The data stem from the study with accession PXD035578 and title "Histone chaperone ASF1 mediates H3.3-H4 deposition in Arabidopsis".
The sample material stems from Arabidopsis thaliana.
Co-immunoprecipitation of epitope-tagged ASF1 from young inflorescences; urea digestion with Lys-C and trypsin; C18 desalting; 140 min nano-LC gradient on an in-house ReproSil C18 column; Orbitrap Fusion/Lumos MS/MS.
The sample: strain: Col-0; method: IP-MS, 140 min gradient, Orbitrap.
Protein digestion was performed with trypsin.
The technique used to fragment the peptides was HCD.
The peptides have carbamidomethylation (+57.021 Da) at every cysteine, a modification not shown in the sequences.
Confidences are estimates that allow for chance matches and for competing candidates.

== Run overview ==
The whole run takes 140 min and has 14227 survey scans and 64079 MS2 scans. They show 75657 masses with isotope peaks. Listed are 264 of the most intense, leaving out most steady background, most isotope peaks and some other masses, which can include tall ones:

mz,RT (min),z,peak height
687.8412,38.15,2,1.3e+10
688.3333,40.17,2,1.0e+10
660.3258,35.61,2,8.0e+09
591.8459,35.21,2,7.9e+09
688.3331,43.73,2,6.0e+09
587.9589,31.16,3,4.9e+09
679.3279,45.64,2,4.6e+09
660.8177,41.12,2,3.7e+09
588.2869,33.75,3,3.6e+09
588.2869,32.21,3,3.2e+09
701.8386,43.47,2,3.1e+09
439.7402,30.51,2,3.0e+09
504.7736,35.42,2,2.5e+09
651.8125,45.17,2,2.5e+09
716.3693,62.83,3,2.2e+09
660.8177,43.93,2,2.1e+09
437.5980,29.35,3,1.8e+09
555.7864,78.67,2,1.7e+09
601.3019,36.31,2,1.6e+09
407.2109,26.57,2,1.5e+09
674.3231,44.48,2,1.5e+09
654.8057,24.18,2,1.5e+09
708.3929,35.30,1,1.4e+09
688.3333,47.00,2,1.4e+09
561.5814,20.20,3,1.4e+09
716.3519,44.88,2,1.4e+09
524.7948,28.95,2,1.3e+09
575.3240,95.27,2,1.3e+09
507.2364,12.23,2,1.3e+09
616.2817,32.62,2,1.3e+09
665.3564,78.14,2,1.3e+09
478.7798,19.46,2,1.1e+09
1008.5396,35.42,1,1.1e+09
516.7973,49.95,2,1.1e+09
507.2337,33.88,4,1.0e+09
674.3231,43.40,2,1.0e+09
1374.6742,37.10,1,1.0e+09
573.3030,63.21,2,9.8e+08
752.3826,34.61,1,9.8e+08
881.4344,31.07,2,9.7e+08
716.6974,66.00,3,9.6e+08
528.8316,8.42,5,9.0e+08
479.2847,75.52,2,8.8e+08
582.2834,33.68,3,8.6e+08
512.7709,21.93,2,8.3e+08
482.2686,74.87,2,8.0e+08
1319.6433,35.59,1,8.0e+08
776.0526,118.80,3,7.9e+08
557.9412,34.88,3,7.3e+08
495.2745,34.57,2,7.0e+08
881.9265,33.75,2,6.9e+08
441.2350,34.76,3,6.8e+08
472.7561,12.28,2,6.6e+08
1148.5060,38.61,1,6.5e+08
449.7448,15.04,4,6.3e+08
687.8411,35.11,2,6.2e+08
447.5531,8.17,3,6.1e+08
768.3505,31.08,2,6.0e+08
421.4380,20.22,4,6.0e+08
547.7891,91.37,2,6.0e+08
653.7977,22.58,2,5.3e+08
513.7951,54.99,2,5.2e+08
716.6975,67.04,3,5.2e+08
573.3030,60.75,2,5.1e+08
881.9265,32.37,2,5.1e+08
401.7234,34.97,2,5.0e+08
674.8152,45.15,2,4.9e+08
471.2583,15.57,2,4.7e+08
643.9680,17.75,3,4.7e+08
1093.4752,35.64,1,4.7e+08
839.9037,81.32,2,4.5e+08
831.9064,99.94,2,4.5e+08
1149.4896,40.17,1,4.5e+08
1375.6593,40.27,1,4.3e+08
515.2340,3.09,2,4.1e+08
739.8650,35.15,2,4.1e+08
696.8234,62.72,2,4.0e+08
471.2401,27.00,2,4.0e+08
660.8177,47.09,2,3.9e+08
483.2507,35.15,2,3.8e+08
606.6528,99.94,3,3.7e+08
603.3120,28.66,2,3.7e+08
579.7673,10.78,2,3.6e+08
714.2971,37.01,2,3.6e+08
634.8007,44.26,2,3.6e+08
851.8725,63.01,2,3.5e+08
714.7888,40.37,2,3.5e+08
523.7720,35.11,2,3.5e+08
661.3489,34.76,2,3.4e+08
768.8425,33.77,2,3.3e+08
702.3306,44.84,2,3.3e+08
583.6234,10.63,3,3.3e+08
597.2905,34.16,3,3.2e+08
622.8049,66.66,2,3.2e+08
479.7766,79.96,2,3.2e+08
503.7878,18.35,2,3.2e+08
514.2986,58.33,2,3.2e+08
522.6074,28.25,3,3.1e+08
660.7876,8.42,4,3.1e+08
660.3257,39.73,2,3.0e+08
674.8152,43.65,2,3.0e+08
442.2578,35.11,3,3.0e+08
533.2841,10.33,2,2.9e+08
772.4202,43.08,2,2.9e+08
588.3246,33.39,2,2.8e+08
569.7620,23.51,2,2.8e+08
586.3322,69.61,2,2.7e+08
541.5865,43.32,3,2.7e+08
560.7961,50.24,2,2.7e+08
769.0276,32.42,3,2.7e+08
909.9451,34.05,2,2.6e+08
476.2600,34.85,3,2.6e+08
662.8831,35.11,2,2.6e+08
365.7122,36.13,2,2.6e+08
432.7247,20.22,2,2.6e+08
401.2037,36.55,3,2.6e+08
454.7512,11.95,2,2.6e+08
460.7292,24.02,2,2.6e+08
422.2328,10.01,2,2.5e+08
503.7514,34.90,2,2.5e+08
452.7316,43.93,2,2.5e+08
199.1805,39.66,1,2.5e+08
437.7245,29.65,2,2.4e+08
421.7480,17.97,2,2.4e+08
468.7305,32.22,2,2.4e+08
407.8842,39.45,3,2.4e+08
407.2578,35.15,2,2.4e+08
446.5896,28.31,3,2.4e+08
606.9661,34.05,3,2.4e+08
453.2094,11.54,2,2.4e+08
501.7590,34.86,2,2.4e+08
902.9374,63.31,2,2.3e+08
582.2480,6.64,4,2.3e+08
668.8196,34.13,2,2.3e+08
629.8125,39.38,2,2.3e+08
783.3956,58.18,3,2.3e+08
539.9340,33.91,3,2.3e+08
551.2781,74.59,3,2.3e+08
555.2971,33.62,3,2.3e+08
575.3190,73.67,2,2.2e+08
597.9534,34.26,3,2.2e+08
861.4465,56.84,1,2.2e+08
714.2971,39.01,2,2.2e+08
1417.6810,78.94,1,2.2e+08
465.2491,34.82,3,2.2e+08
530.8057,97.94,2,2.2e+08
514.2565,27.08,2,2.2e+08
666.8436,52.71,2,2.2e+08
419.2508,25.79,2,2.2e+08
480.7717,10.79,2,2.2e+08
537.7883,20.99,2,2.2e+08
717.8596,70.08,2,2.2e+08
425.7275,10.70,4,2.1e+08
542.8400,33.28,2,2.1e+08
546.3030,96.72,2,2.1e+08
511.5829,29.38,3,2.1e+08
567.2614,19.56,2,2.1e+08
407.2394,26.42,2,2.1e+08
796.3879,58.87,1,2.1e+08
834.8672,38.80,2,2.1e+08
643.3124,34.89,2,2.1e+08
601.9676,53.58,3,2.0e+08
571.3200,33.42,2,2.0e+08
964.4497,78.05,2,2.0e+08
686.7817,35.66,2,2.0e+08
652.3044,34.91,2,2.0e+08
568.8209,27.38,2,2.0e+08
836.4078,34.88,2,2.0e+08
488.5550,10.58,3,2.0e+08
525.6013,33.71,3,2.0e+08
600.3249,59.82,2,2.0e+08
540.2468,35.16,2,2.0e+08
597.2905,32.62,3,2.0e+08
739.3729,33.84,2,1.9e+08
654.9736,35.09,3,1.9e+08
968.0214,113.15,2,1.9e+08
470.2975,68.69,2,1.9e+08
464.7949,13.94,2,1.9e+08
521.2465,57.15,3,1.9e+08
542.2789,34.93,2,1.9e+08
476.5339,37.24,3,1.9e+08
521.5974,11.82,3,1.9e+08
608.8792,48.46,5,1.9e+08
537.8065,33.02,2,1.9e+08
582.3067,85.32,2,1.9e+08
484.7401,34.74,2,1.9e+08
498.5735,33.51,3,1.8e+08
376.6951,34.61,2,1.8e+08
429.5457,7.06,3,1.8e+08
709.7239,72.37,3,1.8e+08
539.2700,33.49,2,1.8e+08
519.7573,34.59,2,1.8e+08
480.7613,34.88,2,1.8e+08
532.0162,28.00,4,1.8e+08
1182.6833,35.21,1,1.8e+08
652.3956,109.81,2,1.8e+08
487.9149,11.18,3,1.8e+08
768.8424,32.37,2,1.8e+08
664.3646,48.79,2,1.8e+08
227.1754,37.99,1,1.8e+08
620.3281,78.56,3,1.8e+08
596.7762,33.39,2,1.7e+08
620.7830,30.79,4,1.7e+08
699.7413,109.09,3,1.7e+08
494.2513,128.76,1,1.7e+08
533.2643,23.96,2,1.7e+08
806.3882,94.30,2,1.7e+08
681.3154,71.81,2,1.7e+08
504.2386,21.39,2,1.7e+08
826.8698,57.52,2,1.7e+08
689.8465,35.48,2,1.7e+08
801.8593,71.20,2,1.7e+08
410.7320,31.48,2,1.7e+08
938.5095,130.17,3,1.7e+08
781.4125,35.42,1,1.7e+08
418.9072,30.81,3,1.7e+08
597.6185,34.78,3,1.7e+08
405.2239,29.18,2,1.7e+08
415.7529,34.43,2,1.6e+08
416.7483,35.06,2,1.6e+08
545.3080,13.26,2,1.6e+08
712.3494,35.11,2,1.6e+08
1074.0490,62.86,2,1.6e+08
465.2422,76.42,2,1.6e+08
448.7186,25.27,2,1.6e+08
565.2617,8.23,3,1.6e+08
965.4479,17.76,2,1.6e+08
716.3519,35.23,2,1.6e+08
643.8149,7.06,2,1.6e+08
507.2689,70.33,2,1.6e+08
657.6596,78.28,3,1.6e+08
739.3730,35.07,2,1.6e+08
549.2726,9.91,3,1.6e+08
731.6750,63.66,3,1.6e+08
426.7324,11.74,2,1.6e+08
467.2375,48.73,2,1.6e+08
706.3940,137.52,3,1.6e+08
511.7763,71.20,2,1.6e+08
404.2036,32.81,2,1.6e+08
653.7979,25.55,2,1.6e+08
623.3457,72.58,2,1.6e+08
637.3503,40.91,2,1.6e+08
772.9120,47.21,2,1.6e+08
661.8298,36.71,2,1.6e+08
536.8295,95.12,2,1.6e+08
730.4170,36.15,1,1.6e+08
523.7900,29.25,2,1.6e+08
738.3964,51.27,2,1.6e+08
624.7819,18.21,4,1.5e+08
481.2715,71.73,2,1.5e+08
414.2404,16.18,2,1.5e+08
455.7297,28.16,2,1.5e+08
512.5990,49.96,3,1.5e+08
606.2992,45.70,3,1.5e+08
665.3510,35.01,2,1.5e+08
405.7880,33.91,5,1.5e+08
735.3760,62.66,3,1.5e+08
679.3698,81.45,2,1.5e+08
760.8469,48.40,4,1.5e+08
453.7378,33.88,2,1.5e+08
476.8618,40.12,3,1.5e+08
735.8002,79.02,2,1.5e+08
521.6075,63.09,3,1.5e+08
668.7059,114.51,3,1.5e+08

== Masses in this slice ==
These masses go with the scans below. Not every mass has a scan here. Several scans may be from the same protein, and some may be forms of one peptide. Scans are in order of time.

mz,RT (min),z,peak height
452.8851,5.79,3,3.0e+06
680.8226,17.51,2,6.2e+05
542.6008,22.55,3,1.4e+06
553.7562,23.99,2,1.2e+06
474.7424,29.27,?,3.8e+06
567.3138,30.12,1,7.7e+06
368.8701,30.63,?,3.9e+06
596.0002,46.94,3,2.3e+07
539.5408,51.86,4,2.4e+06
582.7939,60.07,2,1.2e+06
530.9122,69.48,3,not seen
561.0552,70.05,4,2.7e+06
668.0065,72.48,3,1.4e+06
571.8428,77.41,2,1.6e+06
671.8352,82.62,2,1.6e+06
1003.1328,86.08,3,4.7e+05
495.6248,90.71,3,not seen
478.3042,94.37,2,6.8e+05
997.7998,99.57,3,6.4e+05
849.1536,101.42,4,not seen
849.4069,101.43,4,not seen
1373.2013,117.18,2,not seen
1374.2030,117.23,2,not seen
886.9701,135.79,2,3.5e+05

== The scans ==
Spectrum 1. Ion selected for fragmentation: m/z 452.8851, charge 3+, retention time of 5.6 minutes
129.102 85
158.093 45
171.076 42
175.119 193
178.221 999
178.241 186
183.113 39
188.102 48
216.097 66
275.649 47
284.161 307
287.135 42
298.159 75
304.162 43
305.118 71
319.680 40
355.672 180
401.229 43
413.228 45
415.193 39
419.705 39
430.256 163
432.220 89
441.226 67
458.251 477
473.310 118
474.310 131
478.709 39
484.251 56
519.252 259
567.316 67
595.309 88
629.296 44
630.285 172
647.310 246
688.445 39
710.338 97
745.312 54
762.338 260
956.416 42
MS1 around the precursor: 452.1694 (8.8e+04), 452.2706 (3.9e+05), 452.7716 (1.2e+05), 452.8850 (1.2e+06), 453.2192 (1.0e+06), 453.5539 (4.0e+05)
Call: RPFGHDQSQER
Confidence in the match: 0.99
Explained peaks: b4 = 458.251, y6 = 762.338, y4 = 519.252, y5 = 647.310, y1 = 175.119, b6^2 = 355.672, y5-17 = 630.285, a4 = 430.256, b6 = 710.338, y3 = 432.220, b5 = 595.309, b5^2 = 298.159, b4-17 = 441.226, a5 = 567.316, int QS = 216.097, y6-17 = 745.312, int QS-28 = 188.102, y1-17 = 158.093, y5-18 = 629.296, y2 = 304.162, b3 = 401.229, y2-17 = 287.135, y8 = 956.416, y8^2 = 478.709, b7^2 = 419.705, y3-17 = 415.193

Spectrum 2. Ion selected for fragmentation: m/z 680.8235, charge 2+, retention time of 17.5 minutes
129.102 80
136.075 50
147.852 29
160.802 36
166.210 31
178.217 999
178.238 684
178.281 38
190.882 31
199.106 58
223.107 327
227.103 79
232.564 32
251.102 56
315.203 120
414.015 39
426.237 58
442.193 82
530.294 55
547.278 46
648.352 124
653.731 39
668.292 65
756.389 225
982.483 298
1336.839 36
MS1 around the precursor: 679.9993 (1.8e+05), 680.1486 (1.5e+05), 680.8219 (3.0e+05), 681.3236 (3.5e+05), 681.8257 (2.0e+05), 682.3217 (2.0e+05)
Call: SYQPEPESQPAK
Confidence in the match: 0.90
Explained peaks: a2 = 223.107, y9 = 982.483, y7 = 756.389, y3 = 315.203, int PESQ = 442.193, y1-18 = 129.102, int PEPESQ = 668.292, y4-17 = 426.237, b2 = 251.102, y5 = 530.294, Y immonium = 136.075

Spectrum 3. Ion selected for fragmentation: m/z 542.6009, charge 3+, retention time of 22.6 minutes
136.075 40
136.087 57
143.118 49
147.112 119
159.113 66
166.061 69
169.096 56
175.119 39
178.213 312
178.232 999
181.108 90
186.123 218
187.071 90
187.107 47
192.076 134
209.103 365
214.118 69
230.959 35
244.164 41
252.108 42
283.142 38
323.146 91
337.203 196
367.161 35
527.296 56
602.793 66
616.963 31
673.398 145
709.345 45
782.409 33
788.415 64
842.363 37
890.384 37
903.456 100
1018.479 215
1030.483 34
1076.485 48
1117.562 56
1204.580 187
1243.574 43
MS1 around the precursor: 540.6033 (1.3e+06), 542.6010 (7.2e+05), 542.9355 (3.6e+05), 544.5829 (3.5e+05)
Call: AHNVSVDDDIREGAK
Confidence in the match: 0.99
Explained peaks: b2 = 209.103, y9 = 1018.479, y6^2 = 337.203, y11 = 1204.580, y6 = 673.398, y1 = 147.112, y8 = 903.456, b3 = 323.146, a2 = 181.108, y11^2 = 602.793, y13^2 = 709.345

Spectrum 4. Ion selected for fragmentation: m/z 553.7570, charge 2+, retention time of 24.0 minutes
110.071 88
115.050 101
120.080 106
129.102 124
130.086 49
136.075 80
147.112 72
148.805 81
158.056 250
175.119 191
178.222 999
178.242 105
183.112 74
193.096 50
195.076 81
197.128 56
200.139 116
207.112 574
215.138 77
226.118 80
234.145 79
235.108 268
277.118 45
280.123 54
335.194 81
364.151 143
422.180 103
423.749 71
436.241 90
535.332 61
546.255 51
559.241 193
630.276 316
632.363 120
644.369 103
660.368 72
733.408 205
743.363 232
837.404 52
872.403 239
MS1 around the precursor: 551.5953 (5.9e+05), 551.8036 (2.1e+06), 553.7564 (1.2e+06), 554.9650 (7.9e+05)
Call: SFELAHCSR
Confidence in the match: 0.99
Explained peaks: a2 = 207.112, y5 = 630.276, b2 = 235.108, y7 = 872.403, y6 = 743.363, y4 = 559.241, y1 = 175.119, b3 = 364.151, F immonium = 120.080, y3 = 422.180, H immonium = 110.071, y4^2 = 280.123, int FE = 277.118

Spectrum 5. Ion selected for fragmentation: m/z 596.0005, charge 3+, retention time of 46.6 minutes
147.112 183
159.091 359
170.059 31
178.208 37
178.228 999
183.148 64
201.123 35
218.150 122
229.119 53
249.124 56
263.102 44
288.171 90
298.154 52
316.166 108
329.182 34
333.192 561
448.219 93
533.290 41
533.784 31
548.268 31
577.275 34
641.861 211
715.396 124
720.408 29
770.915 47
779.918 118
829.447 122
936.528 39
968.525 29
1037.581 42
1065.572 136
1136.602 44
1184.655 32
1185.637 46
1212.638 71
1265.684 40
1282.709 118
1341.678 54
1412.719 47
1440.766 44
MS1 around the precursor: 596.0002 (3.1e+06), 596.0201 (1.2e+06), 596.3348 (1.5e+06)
Call: KVEFPVTRPAISNEAK
Confidence in the match: 0.99
Explained peaks: y12^2 = 641.861, y1 = 147.112, y13^2 = 715.396, y2 = 218.150, y8 = 829.447, y14^2 = 779.918, y12 = 1282.709, y14-18^2 = 770.915, y11 = 1185.637, b9-17 = 1037.581, y12-17 = 1265.684, y2-17 = 201.123, y3-18 = 329.182, y5 = 548.268, b13^2 = 720.408, y9-17 = 968.525

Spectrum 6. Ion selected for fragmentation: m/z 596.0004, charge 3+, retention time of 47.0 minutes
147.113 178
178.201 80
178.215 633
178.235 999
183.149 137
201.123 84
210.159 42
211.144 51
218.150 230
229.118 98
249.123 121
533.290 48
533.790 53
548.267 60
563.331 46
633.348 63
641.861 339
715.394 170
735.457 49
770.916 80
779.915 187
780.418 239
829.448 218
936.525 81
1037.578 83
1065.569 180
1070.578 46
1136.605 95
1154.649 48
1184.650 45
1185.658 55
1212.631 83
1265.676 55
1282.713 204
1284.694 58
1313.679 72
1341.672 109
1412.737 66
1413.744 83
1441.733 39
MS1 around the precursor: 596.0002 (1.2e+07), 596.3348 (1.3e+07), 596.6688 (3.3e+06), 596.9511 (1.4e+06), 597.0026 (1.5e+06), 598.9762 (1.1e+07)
Same precursor as scan 5 and at about the same time. The peaks in common include that scan's y2, y5, y8, y11, y12, y12^2, y13^2 and y14^2.
Call: KVEFPVTRPAISNEAK
Confidence in the match: 0.99
Explained peaks: y12^2 = 641.861, y14^2 iso1 = 780.418, y2 = 218.150, y8 = 829.448, y12 = 1282.713, y14^2 = 779.915, y1 = 147.113, y13^2 = 715.394, y2-17 = 201.123, b9-17 = 1037.578, y14-18^2 = 770.916, y12-17^2 = 633.348, y5 = 548.267, y11 = 1185.658, y12-17 = 1265.676, b2-17 = 211.144, b2-18 = 210.159

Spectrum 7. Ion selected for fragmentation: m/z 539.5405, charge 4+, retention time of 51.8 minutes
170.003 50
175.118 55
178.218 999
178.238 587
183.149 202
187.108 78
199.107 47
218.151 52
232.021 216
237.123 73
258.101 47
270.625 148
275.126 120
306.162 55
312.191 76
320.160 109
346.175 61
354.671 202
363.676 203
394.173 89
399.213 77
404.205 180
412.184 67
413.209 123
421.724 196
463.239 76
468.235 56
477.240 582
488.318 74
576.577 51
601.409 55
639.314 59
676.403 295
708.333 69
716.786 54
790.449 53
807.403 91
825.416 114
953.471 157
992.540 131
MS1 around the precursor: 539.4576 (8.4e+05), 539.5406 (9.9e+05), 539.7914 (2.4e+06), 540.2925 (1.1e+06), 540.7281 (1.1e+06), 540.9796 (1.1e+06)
Call: HHHQVSVQPITTNPTFLAK
Confidence in the match: 0.99
Explained peaks: b8^2 = 477.240, y6 = 676.403, b6^2 = 363.676, b6-18^2 = 354.671, b7-18^2 = 404.205, b8 = 953.471, b4^2 = 270.625, y9 = 992.540, b7^2 = 413.209, b2 = 275.126, b7 = 825.416, b5^2 = 320.160, b7-18 = 807.403, b3-18 = 394.173, int VS = 187.108, int PIT = 312.191, b6-18 = 708.333, b3 = 412.184, int PTF = 346.175, b5 = 639.314, b8-18^2 = 468.235, y7 = 790.449, y2 = 218.151, int PT = 199.107

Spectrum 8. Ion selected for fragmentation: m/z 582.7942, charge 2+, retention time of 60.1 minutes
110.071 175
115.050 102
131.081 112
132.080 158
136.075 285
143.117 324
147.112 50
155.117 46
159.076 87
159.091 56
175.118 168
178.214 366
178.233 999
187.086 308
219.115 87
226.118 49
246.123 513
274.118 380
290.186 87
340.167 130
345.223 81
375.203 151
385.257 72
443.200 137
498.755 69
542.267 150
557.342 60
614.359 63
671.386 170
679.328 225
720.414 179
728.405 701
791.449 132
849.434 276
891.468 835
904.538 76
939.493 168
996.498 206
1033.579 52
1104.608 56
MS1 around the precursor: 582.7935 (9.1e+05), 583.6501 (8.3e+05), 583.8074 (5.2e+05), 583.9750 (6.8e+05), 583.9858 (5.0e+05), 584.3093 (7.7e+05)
Call: SWYGGGPTLAR
Confidence in the match: 0.99
Explained peaks: y9 = 891.468, y8 = 728.405, a2 = 246.123, b2 = 274.118, Y immonium = 136.075, y7 = 671.386, y1 = 175.118, y6 = 614.359, y5 = 557.342, W immonium = 159.091

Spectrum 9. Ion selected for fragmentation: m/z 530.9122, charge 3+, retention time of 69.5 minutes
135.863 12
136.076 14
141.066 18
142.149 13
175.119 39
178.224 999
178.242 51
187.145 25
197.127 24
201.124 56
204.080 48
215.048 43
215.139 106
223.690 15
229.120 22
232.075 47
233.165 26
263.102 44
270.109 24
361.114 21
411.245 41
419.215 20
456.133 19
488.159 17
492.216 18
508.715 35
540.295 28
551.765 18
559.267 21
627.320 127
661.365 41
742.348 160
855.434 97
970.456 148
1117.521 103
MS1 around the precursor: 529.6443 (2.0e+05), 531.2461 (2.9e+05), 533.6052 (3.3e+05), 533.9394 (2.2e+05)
Call: ACEIFDLDSEHVR
Confidence in the match: 0.99
Explained peaks: y6 = 742.348, y8 = 970.456, y5 = 627.320, y9 = 1117.521, y7 = 855.434, a2 = 204.080, b2 = 232.075, y3 = 411.245, y1 = 175.119, y9^2 = 559.267, b3 = 361.114, y7-18^2 = 419.215

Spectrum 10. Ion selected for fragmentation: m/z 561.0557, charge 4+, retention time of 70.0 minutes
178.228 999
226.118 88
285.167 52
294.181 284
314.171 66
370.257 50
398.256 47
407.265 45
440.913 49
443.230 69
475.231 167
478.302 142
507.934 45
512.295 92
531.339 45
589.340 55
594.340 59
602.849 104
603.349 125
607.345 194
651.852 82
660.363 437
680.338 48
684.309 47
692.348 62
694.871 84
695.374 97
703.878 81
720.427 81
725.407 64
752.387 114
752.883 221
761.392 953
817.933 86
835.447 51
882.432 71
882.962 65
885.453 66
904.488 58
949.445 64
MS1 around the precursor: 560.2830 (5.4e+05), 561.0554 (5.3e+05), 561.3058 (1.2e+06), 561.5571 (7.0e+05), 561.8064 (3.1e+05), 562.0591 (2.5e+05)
Call: RQINKPRPVDDSDLEAIFK
Confidence in the match: 0.99
Explained peaks: b13^2 = 761.392, b11^2 = 660.363, y2 = 294.181, y13^2 = 752.883, y5 = 607.345, y4 = 478.302, b10^2 iso1 = 603.349, b13-18^2 = 752.387, b10^2 = 602.849, b12-18^2 iso1 = 695.374, b4 = 512.295, b14^2 = 817.933, b12-18^2 = 694.871, b11-17^2 = 651.852, y6 = 720.427, b12^2 = 703.878, int LEA = 314.171, b10-17^2 = 594.340, y5-18 = 589.340, b2 = 285.167, a3 = 370.257, int PRPVDD = 680.338, y3 = 407.265, b13^3 = 507.934

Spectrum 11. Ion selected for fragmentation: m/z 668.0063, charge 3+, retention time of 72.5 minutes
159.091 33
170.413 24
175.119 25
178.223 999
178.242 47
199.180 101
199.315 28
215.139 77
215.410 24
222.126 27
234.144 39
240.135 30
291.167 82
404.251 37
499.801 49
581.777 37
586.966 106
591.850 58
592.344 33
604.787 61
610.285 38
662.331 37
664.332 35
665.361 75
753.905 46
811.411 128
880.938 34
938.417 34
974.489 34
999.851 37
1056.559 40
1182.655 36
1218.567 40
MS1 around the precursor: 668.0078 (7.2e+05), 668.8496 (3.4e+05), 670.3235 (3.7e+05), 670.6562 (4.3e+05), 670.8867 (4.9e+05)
Call: EIHDSIRDVDGVGGFIGSK at M+1
Confidence in the match: 0.90
Explained peaks: y16^2 = 811.411, y17^3 = 586.966, y3 = 291.167, a2 = 215.139, y7 = 665.361, y15^2 = 753.905, y2 = 234.144, b11-18^2 = 610.285, y4 = 404.251, b10-18^2 = 581.777

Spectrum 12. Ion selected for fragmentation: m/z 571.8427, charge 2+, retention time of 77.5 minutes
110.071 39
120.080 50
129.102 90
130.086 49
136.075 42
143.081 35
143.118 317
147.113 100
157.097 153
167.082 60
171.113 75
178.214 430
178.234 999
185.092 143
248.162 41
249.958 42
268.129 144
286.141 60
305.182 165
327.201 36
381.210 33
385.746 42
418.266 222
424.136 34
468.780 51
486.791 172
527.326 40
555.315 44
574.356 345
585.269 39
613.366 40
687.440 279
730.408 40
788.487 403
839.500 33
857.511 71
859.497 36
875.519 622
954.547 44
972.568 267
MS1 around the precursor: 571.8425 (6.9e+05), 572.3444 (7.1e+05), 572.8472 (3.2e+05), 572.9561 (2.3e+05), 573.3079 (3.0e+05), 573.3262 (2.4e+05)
Call: GIPSTLGVLGTK
Confidence in the match: 0.99
Explained peaks: y9 = 875.519, y8 = 788.487, y6 = 574.356, a2 = 143.118, y7 = 687.440, y10 = 972.568, y4 = 418.266, y10^2 = 486.791, y3 = 305.182, int GV = 157.097, int PST-18 = 268.129, int PS = 185.092, y1 = 147.113, y1-18 = 129.102, b2 = 171.113, y9-18 = 857.511, int PST = 286.141, int PS-18 = 167.082, y1-17 = 130.086, int PSTLGV = 555.315, y8-18^2 = 385.746, y2 = 248.162, int GVLG = 327.201

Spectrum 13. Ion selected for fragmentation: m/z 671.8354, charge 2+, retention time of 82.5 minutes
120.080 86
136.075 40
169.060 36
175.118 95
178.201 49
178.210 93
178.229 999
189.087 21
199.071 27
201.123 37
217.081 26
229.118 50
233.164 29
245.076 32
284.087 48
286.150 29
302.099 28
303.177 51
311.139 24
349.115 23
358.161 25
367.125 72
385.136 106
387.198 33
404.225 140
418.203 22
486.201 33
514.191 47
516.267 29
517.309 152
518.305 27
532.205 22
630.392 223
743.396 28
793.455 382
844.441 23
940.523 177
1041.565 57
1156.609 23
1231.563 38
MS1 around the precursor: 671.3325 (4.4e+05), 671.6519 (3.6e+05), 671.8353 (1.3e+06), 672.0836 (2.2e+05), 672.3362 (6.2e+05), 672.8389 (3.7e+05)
Call: EGDTFYLITQR
Confidence in the match: 0.99
Explained peaks: y6 = 793.455, y5 = 630.392, y7 = 940.523, y4 = 517.309, y3 = 404.225, b4-18 = 385.136, y1 = 175.118, F immonium = 120.080, y8 = 1041.565, y2 = 303.177, b3-18 = 284.087, Y immonium = 136.075, b2-18 = 169.060, y3-17 = 387.198, y2-17 = 286.150, b3 = 302.099, int DT-18 = 199.071, int DT = 217.081, int FY = 311.139, b5-18 = 532.205, int DT-28 = 189.087

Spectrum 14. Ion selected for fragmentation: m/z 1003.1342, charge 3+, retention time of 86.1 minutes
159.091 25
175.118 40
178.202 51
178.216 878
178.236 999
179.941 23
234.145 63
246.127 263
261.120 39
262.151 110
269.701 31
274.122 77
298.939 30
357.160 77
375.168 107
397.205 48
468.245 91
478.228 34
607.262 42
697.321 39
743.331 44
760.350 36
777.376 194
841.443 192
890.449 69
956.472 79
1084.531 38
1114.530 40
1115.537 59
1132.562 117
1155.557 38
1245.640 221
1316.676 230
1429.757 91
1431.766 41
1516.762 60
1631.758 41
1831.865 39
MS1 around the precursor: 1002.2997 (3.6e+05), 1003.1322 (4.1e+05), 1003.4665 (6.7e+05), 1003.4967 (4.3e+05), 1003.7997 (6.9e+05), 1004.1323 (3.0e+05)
Call: CLTYNQEDRPDVLTM[Oxidation]AQDPYLAYSK
Confidence in the match: 0.90
Explained peaks: a2 = 246.127, y7 = 841.443, b3 = 375.168, y4 = 468.245, y8 = 956.472, b2 = 274.122, b3-18 = 357.160, y2 = 234.145, y3 = 397.205, y19^2 = 1114.530, y9 = 1084.531, y10 = 1155.557

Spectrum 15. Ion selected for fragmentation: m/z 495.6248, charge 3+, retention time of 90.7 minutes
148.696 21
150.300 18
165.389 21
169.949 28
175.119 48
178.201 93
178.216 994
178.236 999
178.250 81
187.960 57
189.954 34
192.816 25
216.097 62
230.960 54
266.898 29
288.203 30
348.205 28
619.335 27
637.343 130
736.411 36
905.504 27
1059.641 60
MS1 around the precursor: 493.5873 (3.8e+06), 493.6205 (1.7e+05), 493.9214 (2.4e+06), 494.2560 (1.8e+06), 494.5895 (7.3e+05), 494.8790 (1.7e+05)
Call: TNLPPLLVPLHDR
Confidence in the match: 0.90
Explained peaks: y5 = 637.343, b2 = 216.097, y9 = 1059.641, y1 = 175.119, y6 = 736.411

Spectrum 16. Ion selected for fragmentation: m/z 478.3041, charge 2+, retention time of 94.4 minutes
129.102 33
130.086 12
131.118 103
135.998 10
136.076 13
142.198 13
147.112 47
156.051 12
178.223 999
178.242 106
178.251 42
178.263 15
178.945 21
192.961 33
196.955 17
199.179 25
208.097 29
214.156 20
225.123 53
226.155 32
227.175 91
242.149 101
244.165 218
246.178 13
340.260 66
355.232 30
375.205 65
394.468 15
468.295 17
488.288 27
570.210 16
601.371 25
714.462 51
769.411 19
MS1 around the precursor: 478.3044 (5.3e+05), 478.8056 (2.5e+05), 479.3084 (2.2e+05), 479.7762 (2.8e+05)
Call: LQLLLMPK
Confidence in the match: 0.99
Explained peaks: y2 = 244.165, b2 = 242.149, int LLL = 340.260, y3 = 375.205, b2-17 = 225.123, y6 = 714.462, y1 = 147.112, y1-18 = 129.102, y2-18 = 226.155, b3 = 355.232, y4 = 488.288, y5 = 601.371, a2 = 214.156, y1-17 = 130.086

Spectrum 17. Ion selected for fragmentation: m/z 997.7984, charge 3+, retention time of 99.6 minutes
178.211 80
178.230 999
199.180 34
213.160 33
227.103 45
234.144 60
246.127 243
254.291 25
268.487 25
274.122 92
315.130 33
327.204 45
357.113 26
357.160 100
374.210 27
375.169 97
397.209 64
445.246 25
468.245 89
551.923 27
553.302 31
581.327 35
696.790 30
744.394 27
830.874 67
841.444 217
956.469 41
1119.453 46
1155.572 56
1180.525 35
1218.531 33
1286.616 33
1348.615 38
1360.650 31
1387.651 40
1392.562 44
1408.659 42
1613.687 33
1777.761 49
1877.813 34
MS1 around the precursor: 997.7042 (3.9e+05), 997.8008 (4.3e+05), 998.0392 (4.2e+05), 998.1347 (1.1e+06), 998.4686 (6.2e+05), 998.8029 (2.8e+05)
Against scan 14, the neutral mass is about 16.01 Da lighter. The peaks in common include scan 14's b2, b3, y2, y3, y4, y7, y8 and y10.
Call: CLTYNQEDRPDVLTMAQDPYLAYSK
Confidence in the match: 0.99
Explained peaks: a2 = 246.127, y7 = 841.444, b3-18 = 357.160, b3 = 375.169, b2 = 274.122, y4 = 468.245, y3 = 397.209, y2 = 234.144, y10 = 1155.572, b11 = 1392.562, y8 = 956.469, y12 = 1387.651, y5 = 581.327, b9 = 1180.525, int VL = 213.160, y11 = 1286.616, int AQD = 315.130, b11^2 = 696.790, y6 = 744.394, int PYL = 374.210, int VLTM = 445.246

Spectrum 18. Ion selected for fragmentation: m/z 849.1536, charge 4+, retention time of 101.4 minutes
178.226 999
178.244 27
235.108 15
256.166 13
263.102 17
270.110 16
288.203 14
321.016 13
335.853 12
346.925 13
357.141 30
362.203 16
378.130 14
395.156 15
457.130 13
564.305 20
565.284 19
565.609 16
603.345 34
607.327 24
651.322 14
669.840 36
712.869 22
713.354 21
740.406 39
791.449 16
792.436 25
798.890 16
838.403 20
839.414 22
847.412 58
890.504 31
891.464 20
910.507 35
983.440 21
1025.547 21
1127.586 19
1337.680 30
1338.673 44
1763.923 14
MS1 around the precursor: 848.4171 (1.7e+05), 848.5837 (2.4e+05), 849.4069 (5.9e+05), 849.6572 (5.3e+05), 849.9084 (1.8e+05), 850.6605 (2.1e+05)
Call: FDDCVGVVVHDIAVSSPGDSPNTDGIHLQNTK
Confidence in the match: 0.90
Explained peaks: y16^2 = 847.412, y12 iso1 = 1338.673, y6 = 740.406, y8 = 910.507, y5 = 603.345, y12 = 1337.680, y13^2 = 712.869, y9 = 1025.547, y16-18^2 = 838.403, y16^3 = 565.284, b2 = 263.102, y3 = 362.203, y15^2 = 798.890, a2 = 235.108, b3 = 378.130

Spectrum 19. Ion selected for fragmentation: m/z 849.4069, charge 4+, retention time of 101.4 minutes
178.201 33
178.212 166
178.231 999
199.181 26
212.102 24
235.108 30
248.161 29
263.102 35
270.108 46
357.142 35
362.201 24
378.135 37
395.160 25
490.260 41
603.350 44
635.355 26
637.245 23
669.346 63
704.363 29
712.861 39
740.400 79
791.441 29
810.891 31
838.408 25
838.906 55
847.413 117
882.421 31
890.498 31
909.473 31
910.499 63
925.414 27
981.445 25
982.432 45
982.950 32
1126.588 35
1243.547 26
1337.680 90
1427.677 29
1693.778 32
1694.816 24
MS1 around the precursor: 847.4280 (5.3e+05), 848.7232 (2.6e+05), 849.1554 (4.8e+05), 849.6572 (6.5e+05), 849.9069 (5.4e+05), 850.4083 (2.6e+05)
Call: FDDCVGVVVHDIAVSSPGDSPNTDGIHLQNTK at M+1
Confidence in the match: 0.90
Explained peaks: y16^2 = 847.413, y12 = 1337.680, y6 = 740.400, y8 = 910.499, y12^2 = 669.346, y16-17^2 = 838.906, int PGD = 270.108, y5 = 603.350, y4 = 490.260, y13^2 = 712.861, b3 = 378.135, int SPGD = 357.142, y10 = 1126.588, b2 = 263.102, y17-17^2 = 882.421, a2 = 235.108, y2 = 248.161, b13 = 1427.677, b11 = 1243.547, y16-18^2 = 838.408, y3 = 362.201

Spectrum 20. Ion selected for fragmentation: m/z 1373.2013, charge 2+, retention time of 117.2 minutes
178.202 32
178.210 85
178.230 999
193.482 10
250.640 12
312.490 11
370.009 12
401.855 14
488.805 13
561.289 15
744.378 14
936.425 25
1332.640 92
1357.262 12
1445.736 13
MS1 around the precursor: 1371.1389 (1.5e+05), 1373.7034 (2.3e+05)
Call: SSAVITNAPATSSLIPWISSSNPSTEK
Confidence in the match: 0.60
Explained peaks: y12 = 1332.640, y9 = 936.425, y5 = 561.289, b8 = 744.378, y13 = 1445.736

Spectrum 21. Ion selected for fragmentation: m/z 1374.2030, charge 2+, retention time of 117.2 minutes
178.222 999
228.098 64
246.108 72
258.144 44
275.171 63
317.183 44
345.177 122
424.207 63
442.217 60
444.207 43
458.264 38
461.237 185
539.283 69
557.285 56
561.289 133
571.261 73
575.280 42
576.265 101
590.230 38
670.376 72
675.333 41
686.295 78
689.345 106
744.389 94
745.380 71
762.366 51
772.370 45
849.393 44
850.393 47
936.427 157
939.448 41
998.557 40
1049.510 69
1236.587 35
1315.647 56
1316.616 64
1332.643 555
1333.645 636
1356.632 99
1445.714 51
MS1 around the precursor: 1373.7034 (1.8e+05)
Call: SSAVITNAPATSSLIPWISSSNPSTEK at M+2
Confidence in the match: 0.90
Explained peaks: y12 iso1 = 1333.645, y12 = 1332.643, y9 = 936.427, y5 = 561.289, b4 = 345.177, b8 = 744.389, b3 = 246.108, y10 = 1049.510, b3-18 = 228.098, y7 = 762.366, y13 = 1445.714, y8 iso1 = 850.393, a4 = 317.183, y2-18 = 258.144, y8 = 849.393, int PATSS = 444.207, y6 = 675.333, b5 = 458.264

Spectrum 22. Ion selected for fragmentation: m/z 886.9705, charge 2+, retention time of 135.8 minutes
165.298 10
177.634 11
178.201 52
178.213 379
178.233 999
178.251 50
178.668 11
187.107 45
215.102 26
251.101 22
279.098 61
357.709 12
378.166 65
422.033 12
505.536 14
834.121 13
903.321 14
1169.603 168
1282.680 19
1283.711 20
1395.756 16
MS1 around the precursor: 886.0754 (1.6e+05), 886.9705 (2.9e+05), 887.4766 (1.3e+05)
Call: DYVLLPQEVWNQLR
Confidence in the match: 0.90
Explained peaks: y9 = 1169.603, b3 = 378.166, b2 = 279.098, a2 = 251.101, y10 = 1282.680, y11 = 1395.756

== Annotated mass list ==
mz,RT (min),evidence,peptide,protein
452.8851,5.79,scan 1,RPFGHDQSQER,TOUSLED
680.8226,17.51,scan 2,SYQPEPESQPAK,GT-2
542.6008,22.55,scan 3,AHNVSVDDDIREGAK,At3g57940
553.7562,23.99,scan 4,SFELAHCSR,At5g14430 (or a close relative)
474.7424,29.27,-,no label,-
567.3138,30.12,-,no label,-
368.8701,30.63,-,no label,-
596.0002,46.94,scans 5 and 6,KVEFPVTRPAISNEAK,TOUSLED
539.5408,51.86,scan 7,HHHQVSVQPITTNPTFLAK,GT-2
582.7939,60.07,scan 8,SWYGGGPTLAR,UBP5
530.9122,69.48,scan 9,ACEIFDLDSEHVR,UBP5
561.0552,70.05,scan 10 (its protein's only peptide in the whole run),RQINKPRPVDDSDLEAIFK,hypothetical protein (A0A654F6U1) (rests on one peptide)
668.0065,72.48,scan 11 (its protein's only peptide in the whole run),EIHDSIRDVDGVGGFIGSK at M+1,hypothetical protein (A0A654F6U1) (rests on one peptide)
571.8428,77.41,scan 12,GIPSTLGVLGTK,At5g14430
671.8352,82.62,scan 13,EGDTFYLITQR,UBP5
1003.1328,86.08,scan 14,CLTYNQEDRPDVLTM[Oxidation]AQDPYLAYSK,TOUSLED
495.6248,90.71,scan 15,TNLPPLLVPLHDR,At3g57940
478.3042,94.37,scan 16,LQLLLMPK,UBP5
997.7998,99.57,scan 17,CLTYNQEDRPDVLTMAQDPYLAYSK,TOUSLED
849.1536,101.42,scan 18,FDDCVGVVVHDIAVSSPGDSPNTDGIHLQNTK,F20B24.8 (Q9SGY5)
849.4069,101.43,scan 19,FDDCVGVVVHDIAVSSPGDSPNTDGIHLQNTK at M+1,F20B24.8 (Q9SGY5)
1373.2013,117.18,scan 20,SSAVITNAPATSSLIPWISSSNPSTEK (uncertain),"GT-2, if the peptide is right"
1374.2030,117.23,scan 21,SSAVITNAPATSSLIPWISSSNPSTEK at M+2,GT-2
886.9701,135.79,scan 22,DYVLLPQEVWNQLR,UBP5

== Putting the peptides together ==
- Scans 1, 5, 6, 14 and 17: 3 peptides of Serine/threonine-protein kinase TOUSLED (TOUSLED, Q39238). These scans cover residues 620-630, 642-657 and 663-687 of its 688 residues.
- Scans 2, 7 and 21: 3 peptides of Trihelix transcription factor GT-2 (GT-2, Q39117). These scans cover residues 131-169 and 176-194 of its 575 residues. Scan 20 may belong here too.
- Scans 3 and 15: 2 peptides of RNA cytidine acetyltransferase 2 (At3g57940, Q9M2Q4). These scans cover residues 681-693 and 928-942 of its 1028 residues.
- Scans 4 and 12: 2 peptides of Probable methyltransferase PMT9 (At5g14430, Q8VZV7). These scans cover residues 256-267 and 275-283 of its 612 residues. 1 of the peptides could also come from a close relative.
- Scans 8, 9, 13, 16 and 22: 5 peptides of Ubiquitin carboxyl-terminal hydrolase 5 (UBP5, O22207). These scans cover residues 37-47, 117-141, 162-169 and 190-202 of its 924 residues.
- Scans 10 and 11: 2 peptides of hypothetical protein (At3g09210, A0A654F6U1). These scans cover residues 167-185 and 191-209 of its 333 residues.